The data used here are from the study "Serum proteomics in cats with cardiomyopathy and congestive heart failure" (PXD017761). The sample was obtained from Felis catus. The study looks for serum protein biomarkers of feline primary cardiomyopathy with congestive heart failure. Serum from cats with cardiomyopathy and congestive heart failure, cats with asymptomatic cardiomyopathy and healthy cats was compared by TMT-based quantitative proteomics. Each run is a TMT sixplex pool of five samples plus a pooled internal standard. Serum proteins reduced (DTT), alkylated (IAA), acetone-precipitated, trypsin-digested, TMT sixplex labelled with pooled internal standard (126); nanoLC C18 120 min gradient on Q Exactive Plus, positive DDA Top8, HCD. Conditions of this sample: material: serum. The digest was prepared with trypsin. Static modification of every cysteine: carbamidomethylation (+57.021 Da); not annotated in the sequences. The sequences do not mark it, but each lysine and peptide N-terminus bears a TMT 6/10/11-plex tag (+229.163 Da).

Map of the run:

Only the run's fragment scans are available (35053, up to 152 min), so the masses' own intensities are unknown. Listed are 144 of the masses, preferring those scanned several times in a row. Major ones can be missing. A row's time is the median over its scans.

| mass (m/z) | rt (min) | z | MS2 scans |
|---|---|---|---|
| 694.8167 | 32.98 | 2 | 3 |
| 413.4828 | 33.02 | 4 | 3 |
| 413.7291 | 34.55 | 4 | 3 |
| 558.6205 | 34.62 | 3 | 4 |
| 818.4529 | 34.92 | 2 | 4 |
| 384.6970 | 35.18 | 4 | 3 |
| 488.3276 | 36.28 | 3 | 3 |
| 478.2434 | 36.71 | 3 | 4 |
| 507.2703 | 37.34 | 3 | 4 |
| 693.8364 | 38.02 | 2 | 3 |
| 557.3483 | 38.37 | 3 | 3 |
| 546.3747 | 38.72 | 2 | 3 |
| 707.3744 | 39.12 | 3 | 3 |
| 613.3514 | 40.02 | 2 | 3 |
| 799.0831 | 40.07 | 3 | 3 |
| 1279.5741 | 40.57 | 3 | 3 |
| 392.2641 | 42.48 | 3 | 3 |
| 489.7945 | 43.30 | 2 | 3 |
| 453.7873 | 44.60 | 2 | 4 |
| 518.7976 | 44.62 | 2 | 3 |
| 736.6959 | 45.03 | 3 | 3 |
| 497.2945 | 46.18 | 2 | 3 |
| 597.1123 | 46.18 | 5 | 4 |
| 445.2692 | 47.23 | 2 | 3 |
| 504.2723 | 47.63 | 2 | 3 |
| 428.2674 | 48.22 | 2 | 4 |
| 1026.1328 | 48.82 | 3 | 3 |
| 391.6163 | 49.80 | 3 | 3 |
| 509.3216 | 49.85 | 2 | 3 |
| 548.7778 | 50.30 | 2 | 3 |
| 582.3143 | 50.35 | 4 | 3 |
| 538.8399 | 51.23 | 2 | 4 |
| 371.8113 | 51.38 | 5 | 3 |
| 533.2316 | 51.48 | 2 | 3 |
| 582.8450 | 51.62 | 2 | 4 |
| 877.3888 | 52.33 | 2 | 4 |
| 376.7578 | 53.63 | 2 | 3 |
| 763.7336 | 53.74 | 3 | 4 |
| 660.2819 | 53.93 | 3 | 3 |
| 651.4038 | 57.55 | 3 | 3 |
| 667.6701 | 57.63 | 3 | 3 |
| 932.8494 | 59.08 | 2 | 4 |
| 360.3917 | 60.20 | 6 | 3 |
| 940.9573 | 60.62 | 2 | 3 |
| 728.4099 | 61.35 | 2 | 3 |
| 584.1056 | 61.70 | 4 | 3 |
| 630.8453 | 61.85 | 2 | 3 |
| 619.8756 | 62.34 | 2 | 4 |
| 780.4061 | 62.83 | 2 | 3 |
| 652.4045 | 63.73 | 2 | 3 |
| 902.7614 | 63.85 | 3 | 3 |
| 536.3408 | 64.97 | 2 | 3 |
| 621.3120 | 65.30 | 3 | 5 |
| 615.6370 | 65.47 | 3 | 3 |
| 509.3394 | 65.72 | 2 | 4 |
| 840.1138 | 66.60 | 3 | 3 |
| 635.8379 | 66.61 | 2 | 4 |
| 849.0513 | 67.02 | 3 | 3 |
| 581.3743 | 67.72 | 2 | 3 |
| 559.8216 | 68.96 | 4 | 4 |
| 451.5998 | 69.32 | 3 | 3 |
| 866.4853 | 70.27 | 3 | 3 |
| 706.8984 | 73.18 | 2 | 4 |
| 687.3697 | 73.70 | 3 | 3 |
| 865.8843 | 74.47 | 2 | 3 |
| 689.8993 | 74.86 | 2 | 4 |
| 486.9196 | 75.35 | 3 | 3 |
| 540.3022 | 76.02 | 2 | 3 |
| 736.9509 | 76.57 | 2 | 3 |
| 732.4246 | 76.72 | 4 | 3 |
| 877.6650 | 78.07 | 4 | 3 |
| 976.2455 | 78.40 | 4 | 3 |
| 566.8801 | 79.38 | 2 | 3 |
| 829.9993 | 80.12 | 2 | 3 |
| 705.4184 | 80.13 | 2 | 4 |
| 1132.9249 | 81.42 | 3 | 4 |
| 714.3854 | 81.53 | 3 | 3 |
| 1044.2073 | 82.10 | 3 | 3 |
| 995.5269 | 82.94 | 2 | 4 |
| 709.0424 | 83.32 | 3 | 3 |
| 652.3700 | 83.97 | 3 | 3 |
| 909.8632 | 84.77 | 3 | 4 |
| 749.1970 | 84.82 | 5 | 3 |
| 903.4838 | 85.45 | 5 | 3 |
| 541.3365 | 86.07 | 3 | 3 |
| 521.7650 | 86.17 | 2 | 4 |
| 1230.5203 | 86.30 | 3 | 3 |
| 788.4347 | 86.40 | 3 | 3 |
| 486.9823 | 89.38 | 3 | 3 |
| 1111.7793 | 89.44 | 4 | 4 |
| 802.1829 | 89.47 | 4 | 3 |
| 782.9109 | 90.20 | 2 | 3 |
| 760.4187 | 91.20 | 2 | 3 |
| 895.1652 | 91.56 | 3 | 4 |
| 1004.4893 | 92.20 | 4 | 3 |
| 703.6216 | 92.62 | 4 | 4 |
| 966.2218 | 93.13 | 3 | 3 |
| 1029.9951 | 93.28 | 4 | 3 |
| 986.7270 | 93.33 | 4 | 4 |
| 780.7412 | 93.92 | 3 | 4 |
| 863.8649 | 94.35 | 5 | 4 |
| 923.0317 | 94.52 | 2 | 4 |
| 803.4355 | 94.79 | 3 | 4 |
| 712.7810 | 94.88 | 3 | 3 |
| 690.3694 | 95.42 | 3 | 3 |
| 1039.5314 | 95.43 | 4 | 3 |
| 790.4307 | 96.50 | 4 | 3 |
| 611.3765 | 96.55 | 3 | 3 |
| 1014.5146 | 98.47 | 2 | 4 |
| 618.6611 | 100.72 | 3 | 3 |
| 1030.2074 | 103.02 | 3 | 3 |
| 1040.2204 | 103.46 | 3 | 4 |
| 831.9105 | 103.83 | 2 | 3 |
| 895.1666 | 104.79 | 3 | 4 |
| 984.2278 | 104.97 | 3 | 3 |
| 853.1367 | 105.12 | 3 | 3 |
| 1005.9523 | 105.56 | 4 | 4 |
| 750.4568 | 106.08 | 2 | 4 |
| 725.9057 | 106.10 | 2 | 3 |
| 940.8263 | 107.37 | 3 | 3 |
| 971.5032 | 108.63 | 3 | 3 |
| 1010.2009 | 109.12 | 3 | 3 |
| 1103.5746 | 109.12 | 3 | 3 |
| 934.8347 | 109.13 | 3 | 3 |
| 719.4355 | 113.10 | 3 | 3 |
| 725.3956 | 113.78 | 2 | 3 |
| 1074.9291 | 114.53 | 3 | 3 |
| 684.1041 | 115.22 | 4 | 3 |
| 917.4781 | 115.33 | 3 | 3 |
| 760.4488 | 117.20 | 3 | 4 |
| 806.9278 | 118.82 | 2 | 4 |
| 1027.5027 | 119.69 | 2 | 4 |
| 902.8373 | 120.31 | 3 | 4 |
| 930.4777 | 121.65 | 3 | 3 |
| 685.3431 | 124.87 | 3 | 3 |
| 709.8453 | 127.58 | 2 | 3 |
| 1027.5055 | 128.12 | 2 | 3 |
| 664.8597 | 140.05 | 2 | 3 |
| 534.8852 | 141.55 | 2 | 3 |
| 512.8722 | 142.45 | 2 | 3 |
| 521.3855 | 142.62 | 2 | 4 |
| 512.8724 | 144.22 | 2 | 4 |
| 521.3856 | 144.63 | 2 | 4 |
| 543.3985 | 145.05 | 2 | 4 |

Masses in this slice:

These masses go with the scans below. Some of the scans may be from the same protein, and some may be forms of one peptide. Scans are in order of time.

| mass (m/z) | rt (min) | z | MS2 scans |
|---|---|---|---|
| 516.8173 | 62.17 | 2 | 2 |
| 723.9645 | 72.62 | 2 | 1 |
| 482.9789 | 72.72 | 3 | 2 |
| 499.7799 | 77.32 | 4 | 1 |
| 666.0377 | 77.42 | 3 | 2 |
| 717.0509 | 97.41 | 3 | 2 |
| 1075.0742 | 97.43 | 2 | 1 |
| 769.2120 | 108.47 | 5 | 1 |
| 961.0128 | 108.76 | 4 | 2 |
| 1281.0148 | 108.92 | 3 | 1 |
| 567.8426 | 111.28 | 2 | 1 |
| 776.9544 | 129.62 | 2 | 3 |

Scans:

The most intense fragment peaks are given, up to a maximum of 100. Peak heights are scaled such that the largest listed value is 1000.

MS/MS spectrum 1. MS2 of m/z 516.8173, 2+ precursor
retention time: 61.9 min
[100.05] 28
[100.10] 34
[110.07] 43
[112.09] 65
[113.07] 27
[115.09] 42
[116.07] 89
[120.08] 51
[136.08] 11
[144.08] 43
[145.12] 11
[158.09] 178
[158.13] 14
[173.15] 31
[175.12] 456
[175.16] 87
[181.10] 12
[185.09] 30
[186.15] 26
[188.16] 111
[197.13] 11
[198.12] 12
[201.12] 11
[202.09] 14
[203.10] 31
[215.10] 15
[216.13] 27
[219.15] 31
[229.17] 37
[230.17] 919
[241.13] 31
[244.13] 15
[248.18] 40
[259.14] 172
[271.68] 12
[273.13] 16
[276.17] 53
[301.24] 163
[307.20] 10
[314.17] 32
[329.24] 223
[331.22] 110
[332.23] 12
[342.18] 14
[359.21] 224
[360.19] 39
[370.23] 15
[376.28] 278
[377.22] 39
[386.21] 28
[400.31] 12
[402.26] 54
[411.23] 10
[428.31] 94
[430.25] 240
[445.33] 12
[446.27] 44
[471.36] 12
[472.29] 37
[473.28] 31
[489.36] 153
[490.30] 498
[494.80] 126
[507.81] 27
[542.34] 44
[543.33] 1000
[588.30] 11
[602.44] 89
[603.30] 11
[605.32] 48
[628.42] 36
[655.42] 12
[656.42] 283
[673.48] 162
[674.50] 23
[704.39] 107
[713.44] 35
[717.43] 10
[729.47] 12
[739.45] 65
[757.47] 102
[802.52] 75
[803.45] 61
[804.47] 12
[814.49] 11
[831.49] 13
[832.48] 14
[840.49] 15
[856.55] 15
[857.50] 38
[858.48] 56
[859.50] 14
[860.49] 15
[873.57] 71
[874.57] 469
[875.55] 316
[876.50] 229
Ions assigned: imm R-NH3 = 112.09, y1-NH3 = 158.09, y1 = 175.12, int(TT-H2O) = 185.09, int(TT) = 203.10, int(VD) = 215.10, whole tag = 230.17, y2-NH3 = 259.14, y2 = 276.17, a1 = 301.24, b1 = 329.24, y3-NH3 = 360.19, y3 = 377.22, a2 = 400.31, b2 = 428.31, y4-H2O = 472.29, y4 = 490.30, b3 = 543.33, y5-NH3 = 588.30, y5 = 605.32, a4 = 628.42, b4 = 656.42, y6 = 704.39, a5 = 729.47, b5-H2O = 739.45, b5 = 757.47
Top candidate: VVDLTTR (prob. 99%)
From: Ig-like domain-containing protein (A0ABI7Y275)

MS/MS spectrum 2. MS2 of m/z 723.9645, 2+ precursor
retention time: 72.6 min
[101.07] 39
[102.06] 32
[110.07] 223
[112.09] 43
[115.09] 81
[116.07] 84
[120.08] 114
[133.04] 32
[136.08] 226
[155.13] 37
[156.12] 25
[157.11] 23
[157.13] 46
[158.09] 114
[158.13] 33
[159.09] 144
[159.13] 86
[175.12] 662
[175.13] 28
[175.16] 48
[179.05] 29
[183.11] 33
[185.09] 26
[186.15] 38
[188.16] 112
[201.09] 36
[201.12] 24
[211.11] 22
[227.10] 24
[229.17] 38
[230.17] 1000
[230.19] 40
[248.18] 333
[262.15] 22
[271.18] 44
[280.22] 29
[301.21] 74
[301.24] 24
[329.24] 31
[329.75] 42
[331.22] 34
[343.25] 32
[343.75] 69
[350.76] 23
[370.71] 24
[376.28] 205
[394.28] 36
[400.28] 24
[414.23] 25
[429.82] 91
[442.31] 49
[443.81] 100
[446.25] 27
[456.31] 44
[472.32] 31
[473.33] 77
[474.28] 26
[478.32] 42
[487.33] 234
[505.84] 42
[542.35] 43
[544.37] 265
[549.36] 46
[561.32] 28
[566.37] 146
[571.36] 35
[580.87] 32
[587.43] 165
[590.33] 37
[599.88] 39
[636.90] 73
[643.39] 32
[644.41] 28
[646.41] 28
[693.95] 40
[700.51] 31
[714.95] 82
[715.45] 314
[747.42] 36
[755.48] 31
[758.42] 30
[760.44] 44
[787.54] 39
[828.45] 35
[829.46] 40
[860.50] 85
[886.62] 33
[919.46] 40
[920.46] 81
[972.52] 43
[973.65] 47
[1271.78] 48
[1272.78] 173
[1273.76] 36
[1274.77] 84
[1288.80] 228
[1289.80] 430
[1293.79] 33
Ions assigned: imm R-NH3 = 112.09, y1-H2O = 157.11, y1-NH3 = 158.09, imm W = 159.09, y1 = 175.12, whole tag = 230.17, y2-NH3 = 271.18, b4 2+ = 443.81, y3 = 474.28, b5-H2O 2+ = 478.32, b5 2+ = 487.33, y4 = 561.32, b6-H2O 2+ = 571.36, b1 = 587.43, b7 2+ = 636.90, b2 = 700.51, parent-H2O 2+ = 714.95, parent-NH3 2+ = 715.45, y6 = 747.42, b3 = 787.54, y7 = 860.50, b4 = 886.62, b5 = 973.65
Top candidate: KISVSWLR (prob. 95%)
From: Ig-like domain-containing protein (A0ABI7Y275)

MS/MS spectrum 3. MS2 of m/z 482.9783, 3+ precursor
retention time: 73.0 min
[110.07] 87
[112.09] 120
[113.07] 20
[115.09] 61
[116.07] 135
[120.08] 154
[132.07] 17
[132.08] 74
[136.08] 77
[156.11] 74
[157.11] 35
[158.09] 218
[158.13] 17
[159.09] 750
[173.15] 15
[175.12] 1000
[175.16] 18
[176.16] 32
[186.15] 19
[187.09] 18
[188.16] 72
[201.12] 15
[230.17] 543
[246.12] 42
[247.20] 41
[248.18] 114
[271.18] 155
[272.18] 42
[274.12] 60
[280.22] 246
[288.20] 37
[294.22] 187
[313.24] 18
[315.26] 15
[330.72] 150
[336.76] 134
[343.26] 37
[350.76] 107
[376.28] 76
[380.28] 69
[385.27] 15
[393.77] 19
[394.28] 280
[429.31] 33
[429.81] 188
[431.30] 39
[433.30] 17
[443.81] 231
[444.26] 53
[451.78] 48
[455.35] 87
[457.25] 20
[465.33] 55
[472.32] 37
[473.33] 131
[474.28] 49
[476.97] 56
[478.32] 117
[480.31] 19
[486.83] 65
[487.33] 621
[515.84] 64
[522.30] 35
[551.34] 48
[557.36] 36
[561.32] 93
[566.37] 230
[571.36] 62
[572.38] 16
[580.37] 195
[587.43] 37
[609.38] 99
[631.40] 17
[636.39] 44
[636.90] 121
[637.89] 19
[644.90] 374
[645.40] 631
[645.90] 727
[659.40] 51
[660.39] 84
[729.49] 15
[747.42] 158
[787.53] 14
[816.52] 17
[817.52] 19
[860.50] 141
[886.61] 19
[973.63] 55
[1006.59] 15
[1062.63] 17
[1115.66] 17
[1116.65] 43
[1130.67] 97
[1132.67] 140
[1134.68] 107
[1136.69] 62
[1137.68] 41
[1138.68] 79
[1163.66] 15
Same neutral mass as scan 2, at another charge and at about the same time. Shared peaks include scan 2's b4 2+, b5 2+, b7 2+, y1, y3, y4, y6 and y7.
Ions assigned: imm R-NH3 = 112.09, y1-H2O = 157.11, y1-NH3 = 158.09, imm W = 159.09, y1 = 175.12, int(IS) = 201.12, whole tag = 230.17, int(SW-CO) = 246.12, y2-NH3 = 271.18, int(SW) = 274.12, y2 = 288.20, b1 2+ = 294.22, b2 2+ = 350.76, b3-H2O 2+ = 385.27, b3 2+ = 394.28, b4 2+ = 443.81, y3-NH3 = 457.25, y3 = 474.28, parent-H2O 3+ = 476.97, b5-H2O 2+ = 478.32, b5 2+ = 487.33, y4 = 561.32, b6-H2O 2+ = 571.36, b6 2+ = 580.37, b1 = 587.43, b7 2+ = 636.90, y5 = 660.39, y6 = 747.42, y7 = 860.50, b4 = 886.61
Top candidate: KISVSWLR (prob. 99%)
From: Ig-like domain-containing protein (A0ABI7Y275)

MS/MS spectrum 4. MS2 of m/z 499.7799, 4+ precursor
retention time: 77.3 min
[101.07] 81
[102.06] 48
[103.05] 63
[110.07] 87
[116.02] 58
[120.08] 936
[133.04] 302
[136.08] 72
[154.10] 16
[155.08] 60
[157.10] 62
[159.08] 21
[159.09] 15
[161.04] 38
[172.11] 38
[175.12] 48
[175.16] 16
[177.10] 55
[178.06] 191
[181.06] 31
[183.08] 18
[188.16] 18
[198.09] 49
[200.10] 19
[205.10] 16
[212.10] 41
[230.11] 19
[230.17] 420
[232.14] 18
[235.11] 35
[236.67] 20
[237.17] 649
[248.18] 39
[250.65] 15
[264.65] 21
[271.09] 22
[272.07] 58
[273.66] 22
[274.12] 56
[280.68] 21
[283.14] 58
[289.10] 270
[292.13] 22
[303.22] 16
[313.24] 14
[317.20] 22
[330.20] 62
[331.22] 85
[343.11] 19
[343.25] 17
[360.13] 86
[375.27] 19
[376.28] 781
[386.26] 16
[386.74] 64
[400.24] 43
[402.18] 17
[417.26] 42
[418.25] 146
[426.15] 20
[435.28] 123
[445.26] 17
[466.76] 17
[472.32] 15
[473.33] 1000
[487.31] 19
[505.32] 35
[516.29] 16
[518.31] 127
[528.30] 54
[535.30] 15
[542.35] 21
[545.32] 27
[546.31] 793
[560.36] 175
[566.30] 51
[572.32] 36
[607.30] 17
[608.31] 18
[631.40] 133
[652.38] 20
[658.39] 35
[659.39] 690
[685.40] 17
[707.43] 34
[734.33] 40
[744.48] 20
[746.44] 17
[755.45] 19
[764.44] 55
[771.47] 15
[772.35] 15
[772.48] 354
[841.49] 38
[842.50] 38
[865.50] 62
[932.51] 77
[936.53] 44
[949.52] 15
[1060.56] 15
Ions assigned: imm Q = 101.07, imm F = 120.08, imm C(cam) = 133.04, int(TG) = 159.08, int(QA-CO) = 172.11, int(GF-CO) = 177.10, int(QA) = 200.10, int(GF) = 205.10, int(ATG-H2O) = 212.10, int(ATG) = 230.11, whole tag = 230.17, int(FS) = 235.11, y2 2+ = 237.17, int(LC) = 274.12, y3 2+ = 280.68, int(CQ) = 289.10, int(GFS) = 292.13, a1 = 303.22, b1 = 331.22, int(CQA) = 360.13, y1 = 376.28, b2-H2O = 400.24, int(LCQ) = 402.18, b2 = 418.25, y2 = 473.33, a3 = 518.31, b3-H2O = 528.30, y3-H2O = 542.35, b3 = 546.31, y3 = 560.36, a4 = 631.40, b4 = 659.39, y4 = 707.43, a5 = 744.48, y5-H2O = 746.44, b5-NH3 = 755.45, b5 = 772.48, y6 = 865.50, b6 = 932.51, b7 = 1060.56
Top candidate: TSQLLCQATGFSPK (prob. 99%)
From: Ig-like domain-containing protein (A0ABI7Y275)

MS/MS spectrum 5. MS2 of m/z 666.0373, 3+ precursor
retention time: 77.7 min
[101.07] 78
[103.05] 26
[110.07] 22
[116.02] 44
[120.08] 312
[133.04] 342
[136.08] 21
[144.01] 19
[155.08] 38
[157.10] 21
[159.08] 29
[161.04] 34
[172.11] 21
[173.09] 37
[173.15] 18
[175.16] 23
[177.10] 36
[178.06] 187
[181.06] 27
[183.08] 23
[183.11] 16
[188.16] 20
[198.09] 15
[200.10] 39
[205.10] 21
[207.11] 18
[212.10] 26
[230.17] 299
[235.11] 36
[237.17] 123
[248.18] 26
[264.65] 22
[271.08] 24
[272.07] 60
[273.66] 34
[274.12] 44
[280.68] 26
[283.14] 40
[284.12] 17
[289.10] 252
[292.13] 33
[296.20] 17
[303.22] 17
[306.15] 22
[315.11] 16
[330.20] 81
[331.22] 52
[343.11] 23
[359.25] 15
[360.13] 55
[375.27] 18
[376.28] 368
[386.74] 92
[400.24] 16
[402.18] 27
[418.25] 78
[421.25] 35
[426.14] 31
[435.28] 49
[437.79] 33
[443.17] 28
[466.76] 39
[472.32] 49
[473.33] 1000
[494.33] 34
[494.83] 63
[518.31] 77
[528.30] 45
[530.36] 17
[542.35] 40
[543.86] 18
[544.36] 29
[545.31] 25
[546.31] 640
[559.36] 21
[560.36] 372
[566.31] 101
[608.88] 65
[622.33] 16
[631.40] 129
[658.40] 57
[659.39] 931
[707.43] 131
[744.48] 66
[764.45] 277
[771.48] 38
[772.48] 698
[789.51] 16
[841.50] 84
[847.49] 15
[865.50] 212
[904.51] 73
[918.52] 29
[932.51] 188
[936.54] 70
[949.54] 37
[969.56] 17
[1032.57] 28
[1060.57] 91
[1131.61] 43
Same neutral mass as scan 4, at another charge and at about the same time. Shared peaks include scan 4's b7, y1, y2, y2 2+, y3, y3 2+, y4 and y6.
Ions assigned: imm Q = 101.07, imm F = 120.08, imm C(cam) = 133.04, int(AT-H2O) = 155.08, int(TG) = 159.08, int(QA-CO) = 172.11, int(AT) = 173.09, int(GF-CO) = 177.10, int(QA) = 200.10, int(GF) = 205.10, int(FS-CO) = 207.11, whole tag = 230.17, int(FS) = 235.11, y2 2+ = 237.17, int(LC) = 274.12, y3 2+ = 280.68, int(CQ) = 289.10, int(GFS) = 292.13, a1 = 303.22, int(TGF) = 306.15, b1 = 331.22, y1-NH3 = 359.25, int(CQA) = 360.13, y1 = 376.28, b2-H2O = 400.24, int(LCQ) = 402.18, b2 = 418.25, y2 = 473.33, a3 = 518.31, b3-H2O = 528.30, y3-H2O = 542.35, b3 = 546.31, y3 = 560.36, a4 = 631.40, b4 = 659.39, y4 = 707.43, a5 = 744.48, y5 = 764.45, b5 = 772.48, y6-H2O = 847.49, y6 = 865.50, a6 = 904.51, y7-H2O = 918.52, b6 = 932.51, y7 = 936.54, a7 = 1032.57, b7 = 1060.57, b8 = 1131.61
Top candidate: TSQLLCQATGFSPK (prob. 99%)
From: Ig-like domain-containing protein (A0ABI7Y275)

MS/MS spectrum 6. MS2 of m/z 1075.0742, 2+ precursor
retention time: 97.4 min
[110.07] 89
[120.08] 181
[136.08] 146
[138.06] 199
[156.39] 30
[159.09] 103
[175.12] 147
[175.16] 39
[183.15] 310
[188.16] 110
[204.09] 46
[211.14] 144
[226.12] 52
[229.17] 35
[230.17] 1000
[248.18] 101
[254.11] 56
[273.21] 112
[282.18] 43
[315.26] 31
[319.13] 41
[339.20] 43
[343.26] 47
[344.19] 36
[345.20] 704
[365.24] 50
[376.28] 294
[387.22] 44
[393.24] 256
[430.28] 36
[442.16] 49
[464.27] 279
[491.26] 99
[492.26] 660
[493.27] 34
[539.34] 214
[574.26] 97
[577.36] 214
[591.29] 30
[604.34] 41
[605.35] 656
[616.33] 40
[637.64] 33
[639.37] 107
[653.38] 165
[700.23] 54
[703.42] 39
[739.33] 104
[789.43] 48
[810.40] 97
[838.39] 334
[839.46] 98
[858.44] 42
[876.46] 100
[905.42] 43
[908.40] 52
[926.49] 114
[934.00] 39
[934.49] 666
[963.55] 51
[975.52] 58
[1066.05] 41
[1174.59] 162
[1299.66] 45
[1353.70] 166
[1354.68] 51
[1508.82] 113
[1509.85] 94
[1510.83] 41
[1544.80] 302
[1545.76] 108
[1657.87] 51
Ions assigned: imm F = 120.08, imm Y = 136.08, imm W = 159.09, int(LP-CO) = 183.15, int(LP) = 211.14, whole tag = 230.17, b1 = 345.20, y1 = 376.28, a2 = 464.27, b2 = 492.26, y2 = 539.34, a3 = 577.36, b3 = 605.35, y3 = 653.38, b5 = 789.43, y4 = 839.46, b6-H2O = 858.44, b6 = 876.46, y5 = 926.49, b7 = 975.52, parent-H2O 2+ = 1066.05, y7 = 1174.59, y11 = 1544.80, y12 = 1657.87
Top candidate: DFLPSSVTFSWNYK (prob. 99%)
From: Ig-like domain-containing protein (A0ABI7Y275)

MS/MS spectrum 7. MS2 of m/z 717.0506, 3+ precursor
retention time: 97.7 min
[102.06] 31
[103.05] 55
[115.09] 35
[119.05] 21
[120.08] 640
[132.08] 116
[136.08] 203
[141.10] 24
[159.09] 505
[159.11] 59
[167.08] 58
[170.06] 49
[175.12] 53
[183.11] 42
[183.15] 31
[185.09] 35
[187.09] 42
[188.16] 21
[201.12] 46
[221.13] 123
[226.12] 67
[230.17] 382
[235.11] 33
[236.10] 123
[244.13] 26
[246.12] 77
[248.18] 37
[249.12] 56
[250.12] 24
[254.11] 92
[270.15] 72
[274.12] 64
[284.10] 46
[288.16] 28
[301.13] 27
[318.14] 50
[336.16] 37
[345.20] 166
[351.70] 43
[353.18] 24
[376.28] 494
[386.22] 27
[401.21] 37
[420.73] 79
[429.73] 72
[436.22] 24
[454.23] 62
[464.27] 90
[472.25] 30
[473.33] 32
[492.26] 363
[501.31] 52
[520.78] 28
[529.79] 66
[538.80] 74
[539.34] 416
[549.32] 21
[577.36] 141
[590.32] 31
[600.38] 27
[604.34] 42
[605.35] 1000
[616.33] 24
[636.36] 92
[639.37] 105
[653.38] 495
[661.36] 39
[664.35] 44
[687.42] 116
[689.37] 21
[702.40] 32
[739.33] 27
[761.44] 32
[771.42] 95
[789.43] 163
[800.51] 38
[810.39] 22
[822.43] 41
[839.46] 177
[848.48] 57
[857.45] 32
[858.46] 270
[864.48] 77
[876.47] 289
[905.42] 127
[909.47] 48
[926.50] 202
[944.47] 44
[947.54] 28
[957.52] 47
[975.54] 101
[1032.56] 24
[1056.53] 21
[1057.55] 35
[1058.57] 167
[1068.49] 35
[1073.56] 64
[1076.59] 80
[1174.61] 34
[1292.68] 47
The same neutral mass as scan 6, at another charge and at about the same time. The peaks in common include scan 6's b6, b7, y1, y2, y3, y4, y5 and y7.
Ions assigned: imm F = 120.08, imm Y = 136.08, imm W = 159.09, int(PS-H2O) = 167.08, int(VT-H2O) = 183.11, int(PS) = 185.09, int(VT) = 201.12, int(TF-CO) = 221.13, whole tag = 230.17, int(FS) = 235.11, int(SW-CO) = 246.12, int(TF) = 249.12, int(SVT-H2O) = 270.15, int(SW) = 274.12, int(SVT) = 288.16, int(WN) = 301.13, int(TFS-H2O) = 318.14, int(TFS) = 336.16, b1 = 345.20, y1 = 376.28, a2 = 464.27, b2 = 492.26, y2 = 539.34, a3 = 577.36, b3 = 605.35, y3-NH3 = 636.36, y3 = 653.38, b4 = 702.40, a5 = 761.44, b5-H2O = 771.42, b5 = 789.43, y4-NH3 = 822.43, y4 = 839.46, a6 = 848.48, b6-H2O = 858.46, b6 = 876.47, y5-NH3 = 909.47, y5 = 926.50, a7 = 947.54, b7-H2O = 957.52, b7 = 975.54, y6-NH3 = 1056.53, b8-H2O = 1058.57, y6 = 1073.56, b8 = 1076.59, y7 = 1174.61, b10-H2O = 1292.68
Top candidate: DFLPSSVTFSWNYK (prob. 99%)
From: Ig-like domain-containing protein (A0ABI7Y275)
Likely co-fragmented peptide: YVFPQIILSGSQLAPER, 3+, precursor 716.41. Ions: y1 = 175.12, y3 = 401.21, y4 = 472.25, b3 = 639.37, y8 = 857.45, b5 = 864.48

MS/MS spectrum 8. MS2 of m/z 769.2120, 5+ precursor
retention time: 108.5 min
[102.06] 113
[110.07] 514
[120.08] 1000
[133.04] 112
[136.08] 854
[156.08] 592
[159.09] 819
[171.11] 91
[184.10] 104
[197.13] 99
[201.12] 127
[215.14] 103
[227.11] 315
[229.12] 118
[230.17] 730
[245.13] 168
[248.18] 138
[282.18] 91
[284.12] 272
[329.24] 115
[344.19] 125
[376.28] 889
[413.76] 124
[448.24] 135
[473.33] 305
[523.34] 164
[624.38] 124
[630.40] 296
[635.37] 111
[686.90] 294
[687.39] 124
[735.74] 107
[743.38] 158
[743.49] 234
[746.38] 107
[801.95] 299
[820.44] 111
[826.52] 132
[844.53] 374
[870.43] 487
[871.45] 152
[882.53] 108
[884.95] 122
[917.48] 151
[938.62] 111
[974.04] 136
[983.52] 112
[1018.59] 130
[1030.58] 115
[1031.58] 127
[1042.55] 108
Ions assigned: imm E = 102.06, imm H = 110.07, imm F = 120.08, imm C(cam) = 133.04, imm W = 159.09, whole tag = 230.17, b1 = 329.24, y1 = 376.28, y2 = 523.34, b4 = 630.40, b5 = 743.49, b6-H2O = 826.52, b6 = 844.53, y13 2+ = 884.95, y7 = 1018.59
Top candidate: VLSTLTITENAWLSQSVFTCNVEHSGLTFK selected as M+1 (prob. 80%)
From: Ig-like domain-containing protein (A0ABI7Y275), if the peptide is right

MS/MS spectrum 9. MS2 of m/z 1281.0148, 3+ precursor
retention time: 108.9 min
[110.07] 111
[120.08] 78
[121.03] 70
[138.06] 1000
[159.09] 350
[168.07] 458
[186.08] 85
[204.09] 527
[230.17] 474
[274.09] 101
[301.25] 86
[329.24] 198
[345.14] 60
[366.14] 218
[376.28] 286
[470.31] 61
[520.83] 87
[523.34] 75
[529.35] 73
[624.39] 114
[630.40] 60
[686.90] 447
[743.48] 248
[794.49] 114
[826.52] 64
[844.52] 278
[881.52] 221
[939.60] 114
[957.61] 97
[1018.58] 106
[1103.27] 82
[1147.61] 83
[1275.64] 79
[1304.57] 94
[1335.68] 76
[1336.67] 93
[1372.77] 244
Ions assigned: imm H = 110.07, imm F = 120.08, imm W = 159.09, whole tag = 230.17, a1 = 301.25, b1 = 329.24, int(TEN) = 345.14, y1 = 376.28, y2 = 523.34, b3 = 529.35, y3 = 624.39, b4 = 630.40, b5 = 743.48, y5 = 794.49, b6-H2O = 826.52, b6 = 844.52, y6 = 881.52, b7-H2O = 939.60, b7 = 957.61, y7 = 1018.58, y8 = 1147.61, b11 = 1372.77
Top candidate: VLSTLTITENAWLSQSVFTCNVEHSGLTFK (prob. 90%)
From: Ig-like domain-containing protein (A0ABI7Y275)

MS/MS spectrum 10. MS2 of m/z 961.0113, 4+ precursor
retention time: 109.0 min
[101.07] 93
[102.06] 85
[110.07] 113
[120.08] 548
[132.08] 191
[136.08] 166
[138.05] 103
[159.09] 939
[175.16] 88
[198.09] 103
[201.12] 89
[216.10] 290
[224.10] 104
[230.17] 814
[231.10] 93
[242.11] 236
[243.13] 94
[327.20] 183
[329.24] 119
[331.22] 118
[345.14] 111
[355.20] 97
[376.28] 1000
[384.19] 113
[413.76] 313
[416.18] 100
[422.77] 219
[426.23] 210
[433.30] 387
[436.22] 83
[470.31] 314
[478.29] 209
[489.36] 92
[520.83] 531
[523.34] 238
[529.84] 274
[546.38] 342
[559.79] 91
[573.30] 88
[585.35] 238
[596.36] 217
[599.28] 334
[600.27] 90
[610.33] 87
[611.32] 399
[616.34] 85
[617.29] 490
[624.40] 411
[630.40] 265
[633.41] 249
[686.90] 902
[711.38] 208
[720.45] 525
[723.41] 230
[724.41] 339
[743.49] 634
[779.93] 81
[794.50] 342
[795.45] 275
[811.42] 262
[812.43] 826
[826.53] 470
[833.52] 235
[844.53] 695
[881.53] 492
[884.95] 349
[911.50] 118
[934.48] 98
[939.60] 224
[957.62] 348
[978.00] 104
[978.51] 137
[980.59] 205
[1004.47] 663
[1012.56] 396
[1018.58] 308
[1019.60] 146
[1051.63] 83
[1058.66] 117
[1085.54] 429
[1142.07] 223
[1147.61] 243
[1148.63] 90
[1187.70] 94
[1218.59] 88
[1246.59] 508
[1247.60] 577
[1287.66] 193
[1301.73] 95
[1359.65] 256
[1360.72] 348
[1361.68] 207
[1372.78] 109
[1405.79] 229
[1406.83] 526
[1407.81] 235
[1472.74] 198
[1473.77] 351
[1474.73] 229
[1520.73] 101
The same neutral mass as scan 9, at another charge and at about the same time. The peaks in common include that scan's b11, y1, y2, y3, y5, y6, y7 and y8.
Ions assigned: imm Q = 101.07, imm E = 102.06, imm H = 110.07, imm F = 120.08, imm W = 159.09, whole tag = 230.17, b1 = 329.24, int(TEN) = 345.14, y1 = 376.28, int(TENA) = 416.18, y2 = 523.34, y3 = 624.40, b4 = 630.40, y4-NH3 = 720.45, b5 = 743.49, y5 = 794.50, y12 2+ = 811.42, b6-H2O = 826.53, b6 = 844.53, y6 = 881.53, y13 2+ = 884.95, y14 2+ = 934.48, b7-H2O = 939.60, b7 = 957.62, y15 2+ = 978.00, y7 = 1018.58, b8 = 1058.66, y17 2+ = 1085.54, y18 2+ = 1142.07, y8 = 1147.61, b9 = 1187.70, b10 = 1301.73, y10 = 1360.72, b11 = 1372.78
Top candidate: VLSTLTITENAWLSQSVFTCNVEHSGLTFK (prob. 99%)
From: Ig-like domain-containing protein (A0ABI7Y275)
Likely co-fragmented peptide: GIESGSEDLEILPSGLAFISSGLK, 3+, precursor 959.87. Ions: y4 = 633.41, y6 = 833.52, y7 = 980.59, b8 = 1004.47, y8 = 1051.63, b10 = 1246.59

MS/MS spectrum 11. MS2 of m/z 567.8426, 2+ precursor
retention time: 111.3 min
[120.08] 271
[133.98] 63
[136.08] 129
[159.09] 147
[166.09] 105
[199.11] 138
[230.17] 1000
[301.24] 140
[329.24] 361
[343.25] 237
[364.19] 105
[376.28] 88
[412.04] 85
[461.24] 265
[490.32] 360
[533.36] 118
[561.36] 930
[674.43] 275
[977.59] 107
Ions assigned: imm F = 120.08, y1 = 166.09, int(PT) = 199.11, whole tag = 230.17, b1 = 343.25, y3 = 364.19, y4 = 461.24, b2 = 490.32, a3 = 533.36, b3 = 561.36
Top candidate: IFAIPPTF (prob. 99%)
From: Ig-like domain-containing protein (A0ABI7Y275)

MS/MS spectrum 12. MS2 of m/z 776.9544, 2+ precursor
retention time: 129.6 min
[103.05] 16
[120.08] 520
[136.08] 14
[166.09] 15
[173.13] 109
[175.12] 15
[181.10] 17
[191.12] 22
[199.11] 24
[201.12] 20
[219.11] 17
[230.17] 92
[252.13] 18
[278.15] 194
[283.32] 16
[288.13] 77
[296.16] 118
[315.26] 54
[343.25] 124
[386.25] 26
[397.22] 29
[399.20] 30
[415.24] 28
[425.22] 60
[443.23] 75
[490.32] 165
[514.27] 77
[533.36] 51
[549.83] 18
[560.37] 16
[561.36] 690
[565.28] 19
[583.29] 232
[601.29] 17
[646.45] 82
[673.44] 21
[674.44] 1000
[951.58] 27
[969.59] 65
Relative to scan 11, the neutral mass is about 418.22 Da heavier. Recurring here: that scan's b1, b2, b3 and y1.
Ions assigned: imm F = 120.08, y1 = 166.09, int(SI-CO) = 173.13, int(PT-H2O) = 181.10, int(FA-CO) = 191.12, int(PT) = 199.11, int(SI) = 201.12, int(FA) = 219.11, whole tag = 230.17, int(PPT-H2O) = 278.15, int(PPT) = 296.16, a1 = 315.26, b1 = 343.25, int(PPTF) = 443.23, b2 = 490.32, int(PPTFA) = 514.27, a3 = 533.36, b3 = 561.36, int(PPTFAS) = 601.29, a4 = 646.45, b4 = 674.44, b7-H2O = 951.58
Top candidate: IFAIPPTFASIF (prob. 99%)
From: Ig-like domain-containing protein (A0ABI7Y275)

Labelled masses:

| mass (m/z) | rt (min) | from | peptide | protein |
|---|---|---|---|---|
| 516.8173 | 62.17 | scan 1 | VVDLTTR | Ig-like domain-containing protein (A0ABI7Y275) |
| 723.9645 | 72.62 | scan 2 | KISVSWLR | Ig-like domain-containing protein (A0ABI7Y275) |
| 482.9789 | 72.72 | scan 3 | KISVSWLR | Ig-like domain-containing protein (A0ABI7Y275) |
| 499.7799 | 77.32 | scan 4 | TSQLLCQATGFSPK | Ig-like domain-containing protein (A0ABI7Y275) |
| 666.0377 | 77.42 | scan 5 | TSQLLCQATGFSPK | Ig-like domain-containing protein (A0ABI7Y275) |
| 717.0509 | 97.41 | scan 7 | DFLPSSVTFSWNYK | Ig-like domain-containing protein (A0ABI7Y275) |
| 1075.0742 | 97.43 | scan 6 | DFLPSSVTFSWNYK | Ig-like domain-containing protein (A0ABI7Y275) |
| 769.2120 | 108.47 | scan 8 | VLSTLTITENAWLSQSVFTCNVEHSGLTFK selected as M+1 (uncertain) | Ig-like domain-containing protein (A0ABI7Y275), if the peptide is right |
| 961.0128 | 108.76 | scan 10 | VLSTLTITENAWLSQSVFTCNVEHSGLTFK | Ig-like domain-containing protein (A0ABI7Y275) |
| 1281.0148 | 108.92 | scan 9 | VLSTLTITENAWLSQSVFTCNVEHSGLTFK | Ig-like domain-containing protein (A0ABI7Y275) |
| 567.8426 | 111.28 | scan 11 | IFAIPPTF | Ig-like domain-containing protein (A0ABI7Y275) |
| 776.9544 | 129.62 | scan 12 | IFAIPPTFASIF | Ig-like domain-containing protein (A0ABI7Y275) |

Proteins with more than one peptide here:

- Scans 1, 2, 3, 4, 5, 6, 7, 9, 10, 11 and 12: 7 peptides of Ig-like domain-containing protein (A0ABI7Y275). These scans cover residues 7-20, 107-128, 156-185, 202-213 and 224-230 of its 256 residues. Scan 8 may belong here too.